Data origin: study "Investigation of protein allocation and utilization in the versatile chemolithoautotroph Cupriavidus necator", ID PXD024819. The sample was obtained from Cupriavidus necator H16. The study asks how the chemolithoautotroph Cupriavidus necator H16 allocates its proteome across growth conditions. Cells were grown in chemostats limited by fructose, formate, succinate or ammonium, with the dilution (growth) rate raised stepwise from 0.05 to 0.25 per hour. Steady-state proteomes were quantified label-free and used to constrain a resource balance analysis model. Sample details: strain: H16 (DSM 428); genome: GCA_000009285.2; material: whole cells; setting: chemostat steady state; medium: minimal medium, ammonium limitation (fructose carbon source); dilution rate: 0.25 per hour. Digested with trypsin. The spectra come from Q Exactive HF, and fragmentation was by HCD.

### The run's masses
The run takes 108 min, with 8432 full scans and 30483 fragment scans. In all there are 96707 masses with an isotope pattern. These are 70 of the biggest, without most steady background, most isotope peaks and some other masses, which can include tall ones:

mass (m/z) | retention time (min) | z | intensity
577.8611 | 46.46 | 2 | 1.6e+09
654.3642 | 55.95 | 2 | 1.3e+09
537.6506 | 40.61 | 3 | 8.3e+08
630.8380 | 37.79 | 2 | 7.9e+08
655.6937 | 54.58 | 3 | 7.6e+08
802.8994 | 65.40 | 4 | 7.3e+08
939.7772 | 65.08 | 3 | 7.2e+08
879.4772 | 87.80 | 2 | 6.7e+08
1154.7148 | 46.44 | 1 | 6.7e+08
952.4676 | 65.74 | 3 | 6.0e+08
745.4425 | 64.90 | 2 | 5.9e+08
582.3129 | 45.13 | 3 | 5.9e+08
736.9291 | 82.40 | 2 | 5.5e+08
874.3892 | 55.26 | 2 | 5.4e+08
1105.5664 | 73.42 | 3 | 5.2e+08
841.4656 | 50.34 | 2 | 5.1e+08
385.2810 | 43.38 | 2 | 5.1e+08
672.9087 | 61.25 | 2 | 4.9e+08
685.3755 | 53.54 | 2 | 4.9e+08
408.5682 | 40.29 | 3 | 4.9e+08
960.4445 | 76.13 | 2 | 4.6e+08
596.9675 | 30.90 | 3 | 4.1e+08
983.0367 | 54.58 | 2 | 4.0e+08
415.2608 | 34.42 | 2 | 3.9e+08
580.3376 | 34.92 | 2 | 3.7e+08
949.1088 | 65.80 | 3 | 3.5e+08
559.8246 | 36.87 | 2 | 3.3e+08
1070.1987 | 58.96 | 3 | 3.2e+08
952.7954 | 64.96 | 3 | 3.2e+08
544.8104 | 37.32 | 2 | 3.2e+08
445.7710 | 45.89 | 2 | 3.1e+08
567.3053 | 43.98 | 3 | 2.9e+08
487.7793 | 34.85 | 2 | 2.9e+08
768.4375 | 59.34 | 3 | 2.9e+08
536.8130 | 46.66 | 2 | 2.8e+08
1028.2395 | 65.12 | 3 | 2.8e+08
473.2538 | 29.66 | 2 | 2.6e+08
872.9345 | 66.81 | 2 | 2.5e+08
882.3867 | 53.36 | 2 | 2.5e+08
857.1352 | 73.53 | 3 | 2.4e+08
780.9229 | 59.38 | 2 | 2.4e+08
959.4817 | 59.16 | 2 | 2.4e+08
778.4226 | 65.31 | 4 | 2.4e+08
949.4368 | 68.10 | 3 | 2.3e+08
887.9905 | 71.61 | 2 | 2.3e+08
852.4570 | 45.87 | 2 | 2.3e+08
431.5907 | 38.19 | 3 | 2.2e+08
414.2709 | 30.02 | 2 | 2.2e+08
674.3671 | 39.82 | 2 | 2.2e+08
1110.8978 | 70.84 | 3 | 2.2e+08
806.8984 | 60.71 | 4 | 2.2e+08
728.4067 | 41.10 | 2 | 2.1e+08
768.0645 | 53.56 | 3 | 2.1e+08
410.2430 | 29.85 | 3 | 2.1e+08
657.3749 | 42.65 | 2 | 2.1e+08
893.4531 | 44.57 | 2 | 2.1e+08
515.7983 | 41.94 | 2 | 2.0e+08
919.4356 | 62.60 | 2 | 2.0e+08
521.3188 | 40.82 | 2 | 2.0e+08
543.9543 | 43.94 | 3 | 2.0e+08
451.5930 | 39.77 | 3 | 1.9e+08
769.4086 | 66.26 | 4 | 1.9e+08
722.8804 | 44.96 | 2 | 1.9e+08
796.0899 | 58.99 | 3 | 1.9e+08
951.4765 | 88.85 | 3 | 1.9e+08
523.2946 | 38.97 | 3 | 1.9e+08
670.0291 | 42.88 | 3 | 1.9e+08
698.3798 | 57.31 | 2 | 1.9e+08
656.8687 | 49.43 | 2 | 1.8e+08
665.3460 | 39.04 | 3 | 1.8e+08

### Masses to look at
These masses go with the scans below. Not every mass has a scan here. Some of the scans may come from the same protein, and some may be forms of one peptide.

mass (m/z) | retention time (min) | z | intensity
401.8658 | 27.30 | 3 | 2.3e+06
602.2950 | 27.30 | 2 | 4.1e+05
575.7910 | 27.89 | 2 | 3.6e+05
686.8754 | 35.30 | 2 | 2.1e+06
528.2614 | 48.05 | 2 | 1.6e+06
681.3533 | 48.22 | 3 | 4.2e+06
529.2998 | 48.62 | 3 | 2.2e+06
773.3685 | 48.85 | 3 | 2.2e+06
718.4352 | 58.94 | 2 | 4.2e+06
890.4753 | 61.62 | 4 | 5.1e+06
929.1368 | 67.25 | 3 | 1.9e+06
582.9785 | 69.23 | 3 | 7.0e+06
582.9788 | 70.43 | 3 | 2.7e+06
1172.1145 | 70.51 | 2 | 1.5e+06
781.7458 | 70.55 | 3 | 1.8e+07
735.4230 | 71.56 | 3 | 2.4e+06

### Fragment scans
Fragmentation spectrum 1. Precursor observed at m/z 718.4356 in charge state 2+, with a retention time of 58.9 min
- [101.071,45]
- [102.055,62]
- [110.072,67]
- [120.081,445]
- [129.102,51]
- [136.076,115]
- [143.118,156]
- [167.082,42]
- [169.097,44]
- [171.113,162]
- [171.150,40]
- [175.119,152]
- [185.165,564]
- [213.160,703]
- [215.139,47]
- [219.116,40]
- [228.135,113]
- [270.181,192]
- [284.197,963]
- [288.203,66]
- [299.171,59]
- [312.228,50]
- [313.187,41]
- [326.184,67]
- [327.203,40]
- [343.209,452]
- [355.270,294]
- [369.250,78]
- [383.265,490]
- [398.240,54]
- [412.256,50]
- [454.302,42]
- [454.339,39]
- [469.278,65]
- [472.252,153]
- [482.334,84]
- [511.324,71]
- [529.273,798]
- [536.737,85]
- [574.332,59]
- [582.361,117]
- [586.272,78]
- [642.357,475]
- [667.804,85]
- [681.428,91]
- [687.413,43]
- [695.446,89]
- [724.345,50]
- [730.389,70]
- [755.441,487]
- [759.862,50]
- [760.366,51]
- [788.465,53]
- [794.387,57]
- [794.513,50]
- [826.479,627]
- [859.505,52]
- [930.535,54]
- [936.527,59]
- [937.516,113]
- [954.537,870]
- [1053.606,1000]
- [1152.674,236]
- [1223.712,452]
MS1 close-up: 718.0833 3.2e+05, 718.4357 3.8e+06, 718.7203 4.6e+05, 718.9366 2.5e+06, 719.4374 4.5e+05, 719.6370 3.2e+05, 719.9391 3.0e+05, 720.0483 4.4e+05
Proposed sequence: LVAVVQALLGEPAR (99%)
Marked peaks:
ion	m/z
Q immonium	101.071
E immonium	102.055
VA-CO internal	143.118
PA internal	169.097
VA internal	171.113
y1	175.119
a2	185.165
b2	213.160
VQ internal	228.135
VAV internal	270.181
b3	284.197
VQA internal	299.171
QAL internal	313.187
y3-NH3	326.184
VVQ internal	327.203
y3	343.209
a4	355.270
VAVV internal	369.250
b4	383.265
AVVQ internal	398.240
VQAL internal	412.256
a5	454.339
y4	472.252
b5	482.334
y5	529.273
y6	642.357
b7	681.428
y7	755.441
b8	794.513
y8	826.479
y9-H2O	936.527
y9-NH3	937.516
y9	954.537
y10	1053.606
y11	1152.674
y12	1223.712

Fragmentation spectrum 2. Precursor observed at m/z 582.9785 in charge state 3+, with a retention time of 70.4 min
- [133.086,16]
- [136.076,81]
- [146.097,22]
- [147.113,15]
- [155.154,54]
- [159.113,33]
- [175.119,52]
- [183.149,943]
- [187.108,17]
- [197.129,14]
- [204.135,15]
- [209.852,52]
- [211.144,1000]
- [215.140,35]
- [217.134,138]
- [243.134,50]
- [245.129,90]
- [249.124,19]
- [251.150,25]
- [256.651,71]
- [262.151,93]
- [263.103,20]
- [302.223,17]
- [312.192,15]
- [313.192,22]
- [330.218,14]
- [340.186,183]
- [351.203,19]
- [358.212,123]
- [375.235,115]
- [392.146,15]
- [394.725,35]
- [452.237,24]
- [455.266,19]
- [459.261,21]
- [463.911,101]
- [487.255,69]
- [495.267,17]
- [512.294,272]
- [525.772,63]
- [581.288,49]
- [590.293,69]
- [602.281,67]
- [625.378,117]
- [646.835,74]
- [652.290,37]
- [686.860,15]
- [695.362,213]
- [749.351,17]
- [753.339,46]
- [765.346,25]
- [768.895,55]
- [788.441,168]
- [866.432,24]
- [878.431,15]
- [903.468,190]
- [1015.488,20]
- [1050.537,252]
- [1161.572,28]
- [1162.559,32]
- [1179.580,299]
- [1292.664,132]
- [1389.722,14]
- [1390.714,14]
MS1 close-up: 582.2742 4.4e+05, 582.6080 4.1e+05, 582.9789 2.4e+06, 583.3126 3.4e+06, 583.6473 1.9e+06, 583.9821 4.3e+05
Proposed sequence: [+26.0157]-LAFPLEFDYIHLSR (85%)
Marked peaks:
ion	m/z
Y immonium	136.076
y1	175.119
a2	183.149
b2	211.144
LE-CO internal	215.140
FP-CO internal	217.134
LE internal	243.134
FP internal	245.129
IH internal	251.150
y4^2	256.651
y2	262.151
FD internal	263.103
y5^2	313.192
a3	330.218
PLE internal	340.186
b3	358.212
y3	375.235
EFD internal	392.146
y6^2	394.725
y7^2	452.237
b4	455.266
y11^3	463.911
FPLE internal	487.255
y4-NH3	495.267
y4	512.294
y8^2	525.772
y9-H2O^2	581.288
y9^2	590.293
PLEFD internal	602.281
y5	625.378
y10^2	646.835
y11^2	695.362
PLEFDY internal	765.346
y12^2	768.895
y6	788.441
y7	903.468
y8	1050.537
y9-H2O	1161.572
y9-NH3	1162.559
y9	1179.580
y10	1292.664
y11	1389.722
y11 13C	1390.714

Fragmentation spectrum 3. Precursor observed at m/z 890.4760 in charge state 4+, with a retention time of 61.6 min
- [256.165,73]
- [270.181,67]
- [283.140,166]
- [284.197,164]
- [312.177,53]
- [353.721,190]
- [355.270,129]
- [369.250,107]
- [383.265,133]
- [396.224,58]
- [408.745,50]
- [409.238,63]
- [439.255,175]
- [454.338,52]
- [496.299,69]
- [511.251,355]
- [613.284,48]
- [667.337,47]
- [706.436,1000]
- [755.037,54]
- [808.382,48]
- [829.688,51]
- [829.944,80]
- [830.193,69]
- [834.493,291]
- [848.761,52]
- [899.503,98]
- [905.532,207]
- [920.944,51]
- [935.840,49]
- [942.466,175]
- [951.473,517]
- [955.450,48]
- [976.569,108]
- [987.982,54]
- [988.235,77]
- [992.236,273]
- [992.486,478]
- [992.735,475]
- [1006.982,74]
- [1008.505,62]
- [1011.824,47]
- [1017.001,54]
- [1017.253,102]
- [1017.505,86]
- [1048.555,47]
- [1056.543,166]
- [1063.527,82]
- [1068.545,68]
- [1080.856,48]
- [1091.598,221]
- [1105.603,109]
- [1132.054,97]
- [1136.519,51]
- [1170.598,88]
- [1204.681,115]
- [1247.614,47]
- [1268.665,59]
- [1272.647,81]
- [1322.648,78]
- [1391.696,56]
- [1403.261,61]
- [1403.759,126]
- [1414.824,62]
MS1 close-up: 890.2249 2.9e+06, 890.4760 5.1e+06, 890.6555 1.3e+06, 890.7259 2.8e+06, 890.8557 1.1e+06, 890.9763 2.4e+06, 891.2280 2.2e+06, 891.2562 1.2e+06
Proposed sequence: LEPGQLDPAEFLIEAHPASQPLLDAAQPLALHR via the M+1 peak (90%)
Marked peaks:
ion	m/z
PGQ internal	283.140
y2	312.177
y6^2	353.721
PGQL internal	396.224
y7-NH3^2	409.238
PLLD internal	439.255
y4	496.299
PGQLD internal	511.251
y6	706.436
y31^4	829.688
y31^4 13C	829.944
y31^4 13C2	830.193
y7	834.493
y17^2	899.503
y8	905.532
y26^3	935.840
y9	976.569
b19^2	1008.505
b20-H2O^2	1063.527
y10	1091.598
y11	1204.681
y26^2	1403.261
y26^2 13C	1403.759
y13	1414.824

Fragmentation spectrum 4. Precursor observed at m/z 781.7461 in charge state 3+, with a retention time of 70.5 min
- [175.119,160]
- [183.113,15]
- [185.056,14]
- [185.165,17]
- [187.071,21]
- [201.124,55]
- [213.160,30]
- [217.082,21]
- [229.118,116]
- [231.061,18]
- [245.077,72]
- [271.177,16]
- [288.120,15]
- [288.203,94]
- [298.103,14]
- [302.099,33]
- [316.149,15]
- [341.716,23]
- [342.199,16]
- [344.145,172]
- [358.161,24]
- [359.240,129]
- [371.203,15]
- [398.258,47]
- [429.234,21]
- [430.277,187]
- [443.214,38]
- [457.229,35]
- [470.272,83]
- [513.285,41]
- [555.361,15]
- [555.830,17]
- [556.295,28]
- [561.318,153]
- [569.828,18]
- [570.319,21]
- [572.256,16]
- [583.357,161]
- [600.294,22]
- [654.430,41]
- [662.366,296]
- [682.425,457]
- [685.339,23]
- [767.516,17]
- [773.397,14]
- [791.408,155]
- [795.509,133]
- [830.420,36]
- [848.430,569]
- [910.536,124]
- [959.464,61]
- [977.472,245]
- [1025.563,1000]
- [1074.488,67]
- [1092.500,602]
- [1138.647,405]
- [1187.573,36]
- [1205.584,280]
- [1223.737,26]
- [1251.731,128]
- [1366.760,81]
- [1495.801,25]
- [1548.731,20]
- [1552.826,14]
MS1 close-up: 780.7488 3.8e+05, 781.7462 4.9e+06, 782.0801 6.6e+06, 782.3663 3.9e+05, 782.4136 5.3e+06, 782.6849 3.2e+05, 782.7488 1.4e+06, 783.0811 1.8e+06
Proposed sequence: DRVVLVLDDILDEGETMAAIR (99%)
Marked peaks:
ion	m/z
y1	175.119
VL-CO internal	185.165
EG internal	187.071
LD-CO internal	201.124
VL internal	213.160
DE-CO internal	217.082
LD internal	229.118
DD internal	231.061
DE internal	245.077
y2-NH3	271.177
GET internal	288.120
y2	288.203
DEG internal	302.099
b6^2	341.716
LDD internal	344.145
LDE internal	358.161
y3	359.240
b3	371.203
b7^2	398.258
y4	430.277
VLDD internal	443.214
LDDI internal	457.229
b4	470.272
b9^2	513.285
a5	555.361
y5	561.318
b10^2	569.828
b5	583.357
a6	654.430
y6	662.366
b6	682.425
a7	767.516
y7-H2O	773.397
y7	791.408
b7	795.509
y8-H2O	830.420
y8	848.430
b8	910.536
y9-H2O	959.464
y9	977.472
b9	1025.563
y10-H2O	1074.488
y10	1092.500
b10	1138.647
y11-H2O	1187.573
y11	1205.584
a11	1223.737
b11	1251.731
b12	1366.760
b13	1495.801
y14	1548.731
b14	1552.826

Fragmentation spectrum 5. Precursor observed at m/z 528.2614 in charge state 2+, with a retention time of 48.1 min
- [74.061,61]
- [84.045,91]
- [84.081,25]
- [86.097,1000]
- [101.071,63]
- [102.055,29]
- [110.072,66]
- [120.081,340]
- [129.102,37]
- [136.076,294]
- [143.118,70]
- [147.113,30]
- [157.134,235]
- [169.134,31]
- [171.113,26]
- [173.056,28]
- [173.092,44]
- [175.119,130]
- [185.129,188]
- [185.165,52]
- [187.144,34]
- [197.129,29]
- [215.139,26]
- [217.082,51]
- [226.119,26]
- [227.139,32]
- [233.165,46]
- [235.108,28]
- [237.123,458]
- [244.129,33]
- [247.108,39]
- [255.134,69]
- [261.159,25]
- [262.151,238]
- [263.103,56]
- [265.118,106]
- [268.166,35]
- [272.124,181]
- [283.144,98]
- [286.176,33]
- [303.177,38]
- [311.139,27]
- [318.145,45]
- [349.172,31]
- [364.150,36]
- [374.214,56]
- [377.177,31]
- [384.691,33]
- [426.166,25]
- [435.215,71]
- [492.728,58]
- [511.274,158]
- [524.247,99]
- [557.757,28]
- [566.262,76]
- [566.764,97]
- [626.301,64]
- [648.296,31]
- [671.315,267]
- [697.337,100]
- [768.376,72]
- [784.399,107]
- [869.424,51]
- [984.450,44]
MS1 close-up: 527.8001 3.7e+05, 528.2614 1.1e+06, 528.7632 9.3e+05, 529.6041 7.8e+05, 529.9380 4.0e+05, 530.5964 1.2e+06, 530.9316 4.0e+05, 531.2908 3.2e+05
Proposed sequence: GDVLFFDSR (99%)
Marked peaks:
ion	m/z
L/I immonium	86.097
F immonium	120.081
b2	173.056
y1	175.119
LF-CO internal	233.165
FD-CO internal	235.108
a3	244.129
LF internal	261.159
y2	262.151
FD internal	263.103
b3	272.124
y3	377.177
y4	524.247
y5	671.315
y6	784.399

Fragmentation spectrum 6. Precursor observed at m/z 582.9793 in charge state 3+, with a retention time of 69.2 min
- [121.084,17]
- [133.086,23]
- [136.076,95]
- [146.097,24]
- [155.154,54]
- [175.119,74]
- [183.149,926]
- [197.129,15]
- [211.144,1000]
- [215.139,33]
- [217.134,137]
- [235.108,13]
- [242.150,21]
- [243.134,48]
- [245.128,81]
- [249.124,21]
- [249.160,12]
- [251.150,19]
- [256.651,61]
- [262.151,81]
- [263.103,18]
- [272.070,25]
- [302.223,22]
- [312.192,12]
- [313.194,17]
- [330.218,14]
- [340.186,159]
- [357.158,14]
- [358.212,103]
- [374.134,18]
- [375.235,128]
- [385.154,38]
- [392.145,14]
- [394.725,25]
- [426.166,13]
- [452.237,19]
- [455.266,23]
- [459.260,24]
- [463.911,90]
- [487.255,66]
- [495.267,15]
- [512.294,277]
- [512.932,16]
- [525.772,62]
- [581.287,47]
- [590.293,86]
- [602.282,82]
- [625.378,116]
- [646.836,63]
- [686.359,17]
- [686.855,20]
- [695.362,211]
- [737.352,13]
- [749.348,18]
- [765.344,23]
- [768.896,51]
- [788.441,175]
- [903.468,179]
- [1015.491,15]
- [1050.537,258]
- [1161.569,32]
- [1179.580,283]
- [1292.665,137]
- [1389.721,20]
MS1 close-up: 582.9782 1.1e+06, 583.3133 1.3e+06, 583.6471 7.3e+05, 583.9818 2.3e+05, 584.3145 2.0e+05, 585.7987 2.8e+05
Same precursor as scan 2. Shared peaks include that scan's y9, y9^2, y10, y10^2, y11, y11^2, y11^3 and y12^2.
Proposed sequence: [+26.0157]-LAFPLEFDYIHLSR (85%)
Marked peaks:
ion	m/z
Y immonium	136.076
y1	175.119
a2	183.149
b2	211.144
LE-CO internal	215.139
FP-CO internal	217.134
FD-CO internal	235.108
LE internal	243.134
FP internal	245.128
IH internal	251.150
y4^2	256.651
y2	262.151
FD internal	263.103
y5^2	313.194
a3	330.218
PLE internal	340.186
b3	358.212
EFD-H2O internal	374.134
y3	375.235
EFD internal	392.145
y6^2	394.725
FDY internal	426.166
y7^2	452.237
b4	455.266
y11^3	463.911
FPLE internal	487.255
y4-NH3	495.267
y4	512.294
y12^3	512.932
y8^2	525.772
y9-H2O^2	581.287
y9^2	590.293
PLEFD internal	602.282
y5	625.378
y10^2	646.836
y11-H2O^2	686.359
b11^2	686.855
y11^2	695.362
PLEFDY internal	765.344
y12^2	768.896
y6	788.441
y7	903.468
y8	1050.537
y9-H2O	1161.569
y9	1179.580
y10	1292.665
y11	1389.721

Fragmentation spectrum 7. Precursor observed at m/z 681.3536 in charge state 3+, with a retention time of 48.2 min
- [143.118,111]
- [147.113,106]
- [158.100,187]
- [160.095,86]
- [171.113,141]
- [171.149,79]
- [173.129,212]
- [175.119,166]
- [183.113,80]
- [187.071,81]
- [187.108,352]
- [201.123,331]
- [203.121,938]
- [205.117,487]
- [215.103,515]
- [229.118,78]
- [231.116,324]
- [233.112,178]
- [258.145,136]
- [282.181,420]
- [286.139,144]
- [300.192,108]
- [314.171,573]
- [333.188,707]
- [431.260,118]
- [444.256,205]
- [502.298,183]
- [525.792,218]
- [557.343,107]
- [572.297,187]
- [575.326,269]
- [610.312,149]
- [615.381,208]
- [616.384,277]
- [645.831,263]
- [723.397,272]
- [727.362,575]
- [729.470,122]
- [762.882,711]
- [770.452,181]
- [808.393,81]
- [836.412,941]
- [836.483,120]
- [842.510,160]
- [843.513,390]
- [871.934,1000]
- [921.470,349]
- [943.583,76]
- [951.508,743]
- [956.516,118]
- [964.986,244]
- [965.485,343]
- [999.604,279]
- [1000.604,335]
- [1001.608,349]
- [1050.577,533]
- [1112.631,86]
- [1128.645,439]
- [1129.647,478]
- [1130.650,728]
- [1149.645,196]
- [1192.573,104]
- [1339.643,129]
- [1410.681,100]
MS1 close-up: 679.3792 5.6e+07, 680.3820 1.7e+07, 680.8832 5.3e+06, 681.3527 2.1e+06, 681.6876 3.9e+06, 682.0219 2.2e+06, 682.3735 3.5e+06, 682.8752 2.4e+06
Proposed sequence: LSVAFAYFGASNRPLDGTR (99%)
Marked peaks:
ion	m/z
a2	173.129
y1	175.119
b2-H2O	183.113
b2	201.123
SVA internal	258.145
b3-H2O	282.181
LDG internal	286.139
b3	300.192
y3	333.188
y11^2	572.297
y12^2	645.831
y13^2	727.362
y14^2	762.882
y15^2	836.412
y16^2	871.934
y17^2	921.470
y18^2	964.986
y18^2 13C	965.485

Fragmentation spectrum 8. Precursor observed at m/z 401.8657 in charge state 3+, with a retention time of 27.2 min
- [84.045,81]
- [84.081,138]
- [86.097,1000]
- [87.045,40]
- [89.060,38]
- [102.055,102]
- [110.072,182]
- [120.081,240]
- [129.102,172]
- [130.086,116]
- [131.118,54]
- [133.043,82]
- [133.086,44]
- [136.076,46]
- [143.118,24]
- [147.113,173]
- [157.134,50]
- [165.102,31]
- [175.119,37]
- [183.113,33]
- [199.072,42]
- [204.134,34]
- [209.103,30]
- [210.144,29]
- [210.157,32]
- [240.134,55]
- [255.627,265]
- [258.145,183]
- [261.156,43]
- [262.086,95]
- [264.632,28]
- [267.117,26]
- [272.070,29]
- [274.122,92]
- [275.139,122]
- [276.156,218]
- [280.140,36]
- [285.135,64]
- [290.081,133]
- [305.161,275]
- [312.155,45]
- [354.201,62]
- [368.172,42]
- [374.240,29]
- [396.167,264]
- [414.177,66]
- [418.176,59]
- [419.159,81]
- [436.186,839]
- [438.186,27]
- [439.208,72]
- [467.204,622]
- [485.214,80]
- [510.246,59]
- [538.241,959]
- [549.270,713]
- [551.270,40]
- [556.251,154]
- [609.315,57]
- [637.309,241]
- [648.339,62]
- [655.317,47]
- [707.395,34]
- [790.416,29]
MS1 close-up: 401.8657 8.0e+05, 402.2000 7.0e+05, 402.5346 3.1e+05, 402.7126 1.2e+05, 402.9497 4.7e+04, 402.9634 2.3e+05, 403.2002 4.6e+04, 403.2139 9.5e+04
Proposed sequence: EFHAAVLC[+57.0215]EK (99%)
Marked peaks:
ion	m/z
E-H2O immonium	84.045
K-NH3 immonium	84.081
L/I immonium	86.097
a1	102.055
H immonium	110.072
F immonium	120.081
y1-H2O	129.102
y1-NH3	130.086
C(cam) immonium	133.043
y1	147.113
HA internal	209.103
y2-H2O	258.145
C[+57.0215]E-CO internal	262.086
C[+57.0215]E-H2O internal	272.070
LC[+57.0215] internal	274.122
y4^2	275.139
y2	276.156
HAA internal	280.140
FH internal	285.135
C[+57.0215]E internal	290.081
b3-H2O	396.167
b3	414.177
y3-H2O	418.176
y3-NH3	419.159
y3	436.186
b4-H2O	467.204
b4	485.214
b5-H2O	538.241
y4	549.270
b5	556.251
b6-H2O	637.309
y5	648.339
b6	655.317
y7	790.416

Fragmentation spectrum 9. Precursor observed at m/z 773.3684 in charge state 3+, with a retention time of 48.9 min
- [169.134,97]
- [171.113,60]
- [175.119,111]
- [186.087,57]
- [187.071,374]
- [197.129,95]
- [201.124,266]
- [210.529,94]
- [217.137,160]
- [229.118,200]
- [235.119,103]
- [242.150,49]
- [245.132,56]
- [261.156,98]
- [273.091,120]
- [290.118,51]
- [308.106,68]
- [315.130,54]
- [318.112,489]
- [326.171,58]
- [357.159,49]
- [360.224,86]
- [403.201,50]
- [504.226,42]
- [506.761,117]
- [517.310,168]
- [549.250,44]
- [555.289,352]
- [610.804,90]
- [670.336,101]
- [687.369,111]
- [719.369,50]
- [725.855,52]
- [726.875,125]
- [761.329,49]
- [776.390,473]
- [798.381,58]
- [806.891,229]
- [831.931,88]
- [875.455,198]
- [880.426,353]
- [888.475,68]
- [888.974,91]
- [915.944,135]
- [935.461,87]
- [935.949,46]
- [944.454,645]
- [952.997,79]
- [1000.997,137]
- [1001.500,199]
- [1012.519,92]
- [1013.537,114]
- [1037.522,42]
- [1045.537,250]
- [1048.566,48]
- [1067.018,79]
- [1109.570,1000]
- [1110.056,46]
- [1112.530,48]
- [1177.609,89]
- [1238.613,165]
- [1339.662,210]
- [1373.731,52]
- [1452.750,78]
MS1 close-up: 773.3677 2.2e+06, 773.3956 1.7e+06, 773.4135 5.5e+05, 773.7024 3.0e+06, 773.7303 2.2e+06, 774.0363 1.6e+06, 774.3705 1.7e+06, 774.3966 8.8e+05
Proposed sequence: GEMLGAFC[+57.0215]LTEPHVGSDASALR (99%)
Marked peaks:
ion	m/z
LG internal	171.113
y1	175.119
b2	187.071
ML-CO internal	217.137
PH internal	235.119
LGA internal	242.150
ML internal	245.132
a3	290.118
FC[+57.0215] internal	308.106
b3	318.112
y10^2	506.761
y5	517.310
y11^2	555.289
y12-H2O^2	610.804
y13^2	670.336
y7	719.369
y14^2	726.875
y8	776.390
y15-NH3^2	798.381
y15^2	806.891
y9	875.455
y16^2	880.426
y17^2	915.944
y18-NH3^2	935.949
y18^2	944.454
y19^2	1000.997
y19^2 13C	1001.500
y10	1012.519
y11	1109.570
y12	1238.613
y13	1339.662
y14	1452.750

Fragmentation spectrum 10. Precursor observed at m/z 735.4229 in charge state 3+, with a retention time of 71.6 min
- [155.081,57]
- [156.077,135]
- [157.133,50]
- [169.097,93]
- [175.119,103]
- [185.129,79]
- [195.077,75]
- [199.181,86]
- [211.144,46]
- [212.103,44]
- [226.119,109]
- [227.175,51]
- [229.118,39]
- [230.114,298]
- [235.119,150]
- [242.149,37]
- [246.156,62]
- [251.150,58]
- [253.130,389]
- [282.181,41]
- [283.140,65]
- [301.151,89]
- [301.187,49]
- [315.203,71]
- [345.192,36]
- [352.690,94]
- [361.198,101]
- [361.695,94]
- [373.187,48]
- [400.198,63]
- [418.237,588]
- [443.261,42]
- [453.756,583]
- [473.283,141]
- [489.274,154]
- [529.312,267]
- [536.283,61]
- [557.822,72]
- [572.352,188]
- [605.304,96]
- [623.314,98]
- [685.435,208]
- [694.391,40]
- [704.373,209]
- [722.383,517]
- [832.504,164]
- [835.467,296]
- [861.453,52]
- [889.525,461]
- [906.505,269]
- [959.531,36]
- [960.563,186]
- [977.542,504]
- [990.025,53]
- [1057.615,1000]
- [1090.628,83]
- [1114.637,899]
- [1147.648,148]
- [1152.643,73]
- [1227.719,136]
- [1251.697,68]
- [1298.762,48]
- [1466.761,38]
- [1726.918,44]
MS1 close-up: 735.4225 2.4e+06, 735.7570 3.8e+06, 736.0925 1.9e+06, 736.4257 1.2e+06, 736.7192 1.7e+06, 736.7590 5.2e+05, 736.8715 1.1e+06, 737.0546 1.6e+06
Proposed sequence: HLVDASVLAALGPAGFLVNIAR (99%)
Marked peaks:
ion	m/z
GP internal	155.081
LA-CO internal	157.133
PA internal	169.097
y1	175.119
LA internal	185.129
GPA internal	226.119
ALG internal	242.149
y2	246.156
b2	251.150
GPAG internal	283.140
b7-H2O^2	352.690
b7^2	361.695
PAGF internal	373.187
b8^2	418.237
b9^2	453.756
y4	473.283
b10^2	489.274
y10^2	529.312
b5	536.283
y11^2	557.822
y5	572.352
b6-H2O	605.304
b6	623.314
y6	685.435
a7	694.391
b7-H2O	704.373
b7	722.383
y7	832.504
b8	835.467
y8	889.525
b9	906.505
b10-H2O	959.531
y9	960.563
b10	977.542
y10	1057.615
b11	1090.628
y11	1114.637
b12	1147.648
y12	1227.719
y13	1298.762

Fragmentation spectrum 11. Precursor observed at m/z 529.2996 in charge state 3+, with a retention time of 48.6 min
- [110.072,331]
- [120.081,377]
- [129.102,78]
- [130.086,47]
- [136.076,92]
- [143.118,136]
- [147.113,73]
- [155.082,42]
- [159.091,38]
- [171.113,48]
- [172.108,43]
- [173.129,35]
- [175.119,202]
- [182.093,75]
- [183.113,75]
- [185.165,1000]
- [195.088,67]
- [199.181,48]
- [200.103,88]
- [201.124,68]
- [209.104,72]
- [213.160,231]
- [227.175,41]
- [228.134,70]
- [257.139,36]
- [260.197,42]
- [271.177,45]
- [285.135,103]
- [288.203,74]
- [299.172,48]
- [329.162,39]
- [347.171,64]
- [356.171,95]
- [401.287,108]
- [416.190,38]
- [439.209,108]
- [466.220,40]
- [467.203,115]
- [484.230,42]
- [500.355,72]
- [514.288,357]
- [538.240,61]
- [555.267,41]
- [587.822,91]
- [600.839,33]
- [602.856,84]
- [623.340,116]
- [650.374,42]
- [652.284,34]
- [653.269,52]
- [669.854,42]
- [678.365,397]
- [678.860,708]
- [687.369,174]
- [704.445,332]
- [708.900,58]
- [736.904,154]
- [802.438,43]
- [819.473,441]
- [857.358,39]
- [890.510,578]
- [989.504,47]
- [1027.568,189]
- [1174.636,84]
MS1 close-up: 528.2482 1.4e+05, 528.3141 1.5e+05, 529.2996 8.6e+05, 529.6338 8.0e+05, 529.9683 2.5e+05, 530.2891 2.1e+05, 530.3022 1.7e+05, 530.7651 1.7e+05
Proposed sequence: LVQAFHAN[+0.9840]GFVILR (99%)
Marked peaks:
ion	m/z
H immonium	110.072
F immonium	120.081
QA-CO internal	172.108
y1	175.119
a2	185.165
IL-CO internal	199.181
QA internal	200.103
HA internal	209.104
b2	213.160
IL internal	227.175
VQ internal	228.134
FH-CO internal	257.139
y2-NH3	271.177
FH internal	285.135
y2	288.203
VQA internal	299.172
QAF internal	347.171
AFH internal	356.171
y3	401.287
QAFH internal	484.230
y4	500.355
y9^2	514.288
y10^2	587.822
y11^2	623.340
y12-NH3^2	678.860
y12^2	687.369
y6	704.445
y13^2	736.904
y7-NH3	802.438
y7	819.473
y8	890.510
y9	1027.568
y10	1174.636

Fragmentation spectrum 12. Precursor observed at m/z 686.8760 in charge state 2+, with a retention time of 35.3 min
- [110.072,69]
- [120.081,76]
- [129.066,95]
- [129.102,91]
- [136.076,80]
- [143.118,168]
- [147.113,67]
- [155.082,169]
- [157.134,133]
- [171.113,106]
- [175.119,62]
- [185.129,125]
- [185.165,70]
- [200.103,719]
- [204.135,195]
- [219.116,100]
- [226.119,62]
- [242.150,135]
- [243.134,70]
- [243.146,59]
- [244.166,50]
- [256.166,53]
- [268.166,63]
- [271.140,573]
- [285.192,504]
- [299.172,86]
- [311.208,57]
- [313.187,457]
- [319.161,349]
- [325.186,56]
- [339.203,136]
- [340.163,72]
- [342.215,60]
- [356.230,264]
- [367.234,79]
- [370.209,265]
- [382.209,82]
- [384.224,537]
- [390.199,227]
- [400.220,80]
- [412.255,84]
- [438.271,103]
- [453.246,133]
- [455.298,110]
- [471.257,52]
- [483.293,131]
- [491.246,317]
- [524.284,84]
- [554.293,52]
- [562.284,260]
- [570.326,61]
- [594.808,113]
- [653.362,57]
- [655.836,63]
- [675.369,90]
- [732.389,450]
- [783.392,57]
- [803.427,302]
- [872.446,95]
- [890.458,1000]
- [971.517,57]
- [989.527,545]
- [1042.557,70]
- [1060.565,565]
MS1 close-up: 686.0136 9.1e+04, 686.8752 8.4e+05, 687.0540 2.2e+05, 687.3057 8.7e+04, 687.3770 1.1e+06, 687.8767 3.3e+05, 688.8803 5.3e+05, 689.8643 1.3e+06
Proposed sequence: KGDVTAVIGPSGSGK (45%)
Marked peaks:
ion	m/z
y1-H2O	129.102
y1	147.113
y2	204.135
b4-H2O	382.209
b8-NH3^2	384.224
b4	400.220
b6-H2O	554.293
b7-H2O	653.362

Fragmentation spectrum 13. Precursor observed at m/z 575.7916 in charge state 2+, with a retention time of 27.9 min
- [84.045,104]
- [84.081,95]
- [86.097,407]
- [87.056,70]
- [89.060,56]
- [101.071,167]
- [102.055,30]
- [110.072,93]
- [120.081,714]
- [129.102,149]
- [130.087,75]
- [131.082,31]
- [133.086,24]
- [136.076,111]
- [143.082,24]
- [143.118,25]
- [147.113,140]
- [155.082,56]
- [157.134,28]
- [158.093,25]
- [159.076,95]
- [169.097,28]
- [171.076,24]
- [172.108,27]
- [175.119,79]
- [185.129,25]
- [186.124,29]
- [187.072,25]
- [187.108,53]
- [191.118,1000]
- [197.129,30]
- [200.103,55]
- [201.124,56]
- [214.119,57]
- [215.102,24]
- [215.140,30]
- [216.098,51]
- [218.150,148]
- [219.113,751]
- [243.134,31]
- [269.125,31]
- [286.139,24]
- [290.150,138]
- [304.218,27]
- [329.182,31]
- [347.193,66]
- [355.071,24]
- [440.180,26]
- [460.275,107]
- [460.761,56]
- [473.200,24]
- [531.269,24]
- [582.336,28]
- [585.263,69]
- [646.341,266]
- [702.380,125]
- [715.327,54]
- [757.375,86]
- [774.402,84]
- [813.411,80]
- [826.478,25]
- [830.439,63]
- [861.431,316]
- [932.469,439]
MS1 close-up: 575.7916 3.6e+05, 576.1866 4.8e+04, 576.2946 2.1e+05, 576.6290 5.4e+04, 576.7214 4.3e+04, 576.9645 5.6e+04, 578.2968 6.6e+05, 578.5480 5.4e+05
Proposed sequence: AFASQADLEAK (99%)
Marked peaks:
ion	m/z
E-H2O immonium	84.045
K-NH3 immonium	84.081
L/I immonium	86.097
Q immonium	101.071
E immonium	102.055
F immonium	120.081
y1-H2O	129.102
y1-NH3	130.087
AS-CO internal	131.082
y1	147.113
AS internal	159.076
QA-CO internal	172.108
AD internal	187.072
a2	191.118
QA internal	200.103
y2-NH3	201.124
LE-CO internal	215.140
SQ internal	216.098
y2	218.150
b2	219.113
LE internal	243.134
b3	290.150
y3-H2O	329.182
y3	347.193
y4	460.275
y10-H2O^2	531.269
y6	646.341
y7-NH3	757.375
y7	774.402
y8	861.431
y9	932.469

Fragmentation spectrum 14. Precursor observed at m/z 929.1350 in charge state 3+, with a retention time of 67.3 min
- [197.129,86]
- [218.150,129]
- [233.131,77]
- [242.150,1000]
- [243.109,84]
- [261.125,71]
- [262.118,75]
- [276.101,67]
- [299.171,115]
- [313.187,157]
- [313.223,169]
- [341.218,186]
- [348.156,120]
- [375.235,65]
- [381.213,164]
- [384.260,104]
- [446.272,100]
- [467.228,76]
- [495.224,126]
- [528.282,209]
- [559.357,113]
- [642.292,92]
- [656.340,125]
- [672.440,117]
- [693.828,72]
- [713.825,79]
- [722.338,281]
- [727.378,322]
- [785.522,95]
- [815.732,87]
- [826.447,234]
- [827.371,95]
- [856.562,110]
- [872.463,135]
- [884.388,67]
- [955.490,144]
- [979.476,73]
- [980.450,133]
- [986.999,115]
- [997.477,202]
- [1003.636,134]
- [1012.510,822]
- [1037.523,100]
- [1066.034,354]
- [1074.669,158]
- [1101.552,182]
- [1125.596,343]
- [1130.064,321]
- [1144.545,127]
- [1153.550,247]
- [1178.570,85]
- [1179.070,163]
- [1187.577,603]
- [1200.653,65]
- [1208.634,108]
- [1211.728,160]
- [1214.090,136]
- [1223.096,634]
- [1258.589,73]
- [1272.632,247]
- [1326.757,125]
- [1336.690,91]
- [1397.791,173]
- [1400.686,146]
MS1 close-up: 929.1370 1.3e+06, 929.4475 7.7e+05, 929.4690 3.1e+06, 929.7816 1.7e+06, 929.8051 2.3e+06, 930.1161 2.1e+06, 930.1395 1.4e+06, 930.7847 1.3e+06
Proposed sequence: GIAVAN[+0.9840]GAGTNDSC[+57.0215]VADHAFALLLATVR (99%)
Marked peaks:
ion	m/z
b3	242.150
a4	313.223
b4	341.218
y3	375.235
y7-H2O^2	384.260
y4	446.272
y5	559.357
y6	672.440
y7	785.522
y8	856.562
y16^2	872.463
y18^2	986.999
y9	1003.636
y19^2	1037.523
y20^2	1066.034
y10	1074.669
y21^2	1101.552
y22^2	1130.064
y23-H2O^2	1178.570
y23-NH3^2	1179.070
y23^2	1187.577
y11	1211.728
y24-H2O^2	1214.090
y24^2	1223.096
y25^2	1272.632
y12	1326.757
y13	1397.791

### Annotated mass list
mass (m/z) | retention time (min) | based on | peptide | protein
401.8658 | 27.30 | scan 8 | EFHAAVLC[+57.0215]EK | hprT
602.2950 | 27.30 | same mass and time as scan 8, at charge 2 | EFHAAVLC[+57.0215]EK | hprT
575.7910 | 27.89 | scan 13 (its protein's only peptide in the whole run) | AFASQADLEAK | MBL fold metallo-hydrolase (Q0K0Z2) (rests on one peptide)
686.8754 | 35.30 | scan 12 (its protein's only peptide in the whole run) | KGDVTAVIGPSGSGK (only a guess) | ABC-type transporter, ATPase component: PAAT family (Q0K6J4), if the peptide is right (rests on one peptide)
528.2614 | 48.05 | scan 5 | GDVLFFDSR | Phytanoyl-CoA dioxygenase family protein (Q0K4V7)
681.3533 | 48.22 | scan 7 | LSVAFAYFGASNRPLDGTR | Phytanoyl-CoA dioxygenase family protein (Q0K4V7)
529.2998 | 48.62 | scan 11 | LVQAFHAN[+0.9840]GFVILR | Phytanoyl-CoA dioxygenase family protein (Q0K4V7)
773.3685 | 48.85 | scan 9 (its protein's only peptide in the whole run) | GEMLGAFC[+57.0215]LTEPHVGSDASALR | 3-sulfinopropanoyl-CoA desulfinase (Q0KF97) (rests on one peptide)
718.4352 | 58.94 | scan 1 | LVAVVQALLGEPAR | Phytanoyl-CoA dioxygenase family protein (Q0K4V7)
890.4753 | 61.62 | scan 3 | LEPGQLDPAEFLIEAHPASQPLLDAAQPLALHR via the M+1 peak | Phytanoyl-CoA dioxygenase family protein (Q0K4V7)
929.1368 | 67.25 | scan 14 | GIAVAN[+0.9840]GAGTNDSC[+57.0215]VADHAFALLLATVR | 2-hydroxyacid dehydrogenase (Q0JY31)
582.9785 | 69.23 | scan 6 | [+26.0157]-LAFPLEFDYIHLSR | hprT
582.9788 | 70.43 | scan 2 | [+26.0157]-LAFPLEFDYIHLSR | hprT
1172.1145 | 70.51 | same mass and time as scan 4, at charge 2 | DRVVLVLDDILDEGETMAAIR | hprT
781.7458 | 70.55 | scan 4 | DRVVLVLDDILDEGETMAAIR | hprT
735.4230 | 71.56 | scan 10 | HLVDASVLAALGPAGFLVNIAR | 2-hydroxyacid dehydrogenase (Q0JY31)

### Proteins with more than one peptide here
- Scans 1, 3, 5, 7 and 11: 5 peptides of Phytanoyl-CoA dioxygenase family protein (H16_B0166, Q0K4V7). These scans cover residues 25-38, 109-122, 186-227 and 242-260 of its 273 residues.
- Scans 2, 4, 6 and 8: 3 peptides of Hypoxanthine-guanine phosphoribosyltransferase (hprT, Q0K6Q4). These scans cover residues 63-76, 98-118 and 128-137 of its 180 residues.
- Scans 10 and 14: 2 peptides of 2-hydroxyacid dehydrogenase (H16_B2561, Q0JY31). These scans cover residues 89-116 and 209-230 of its 311 residues.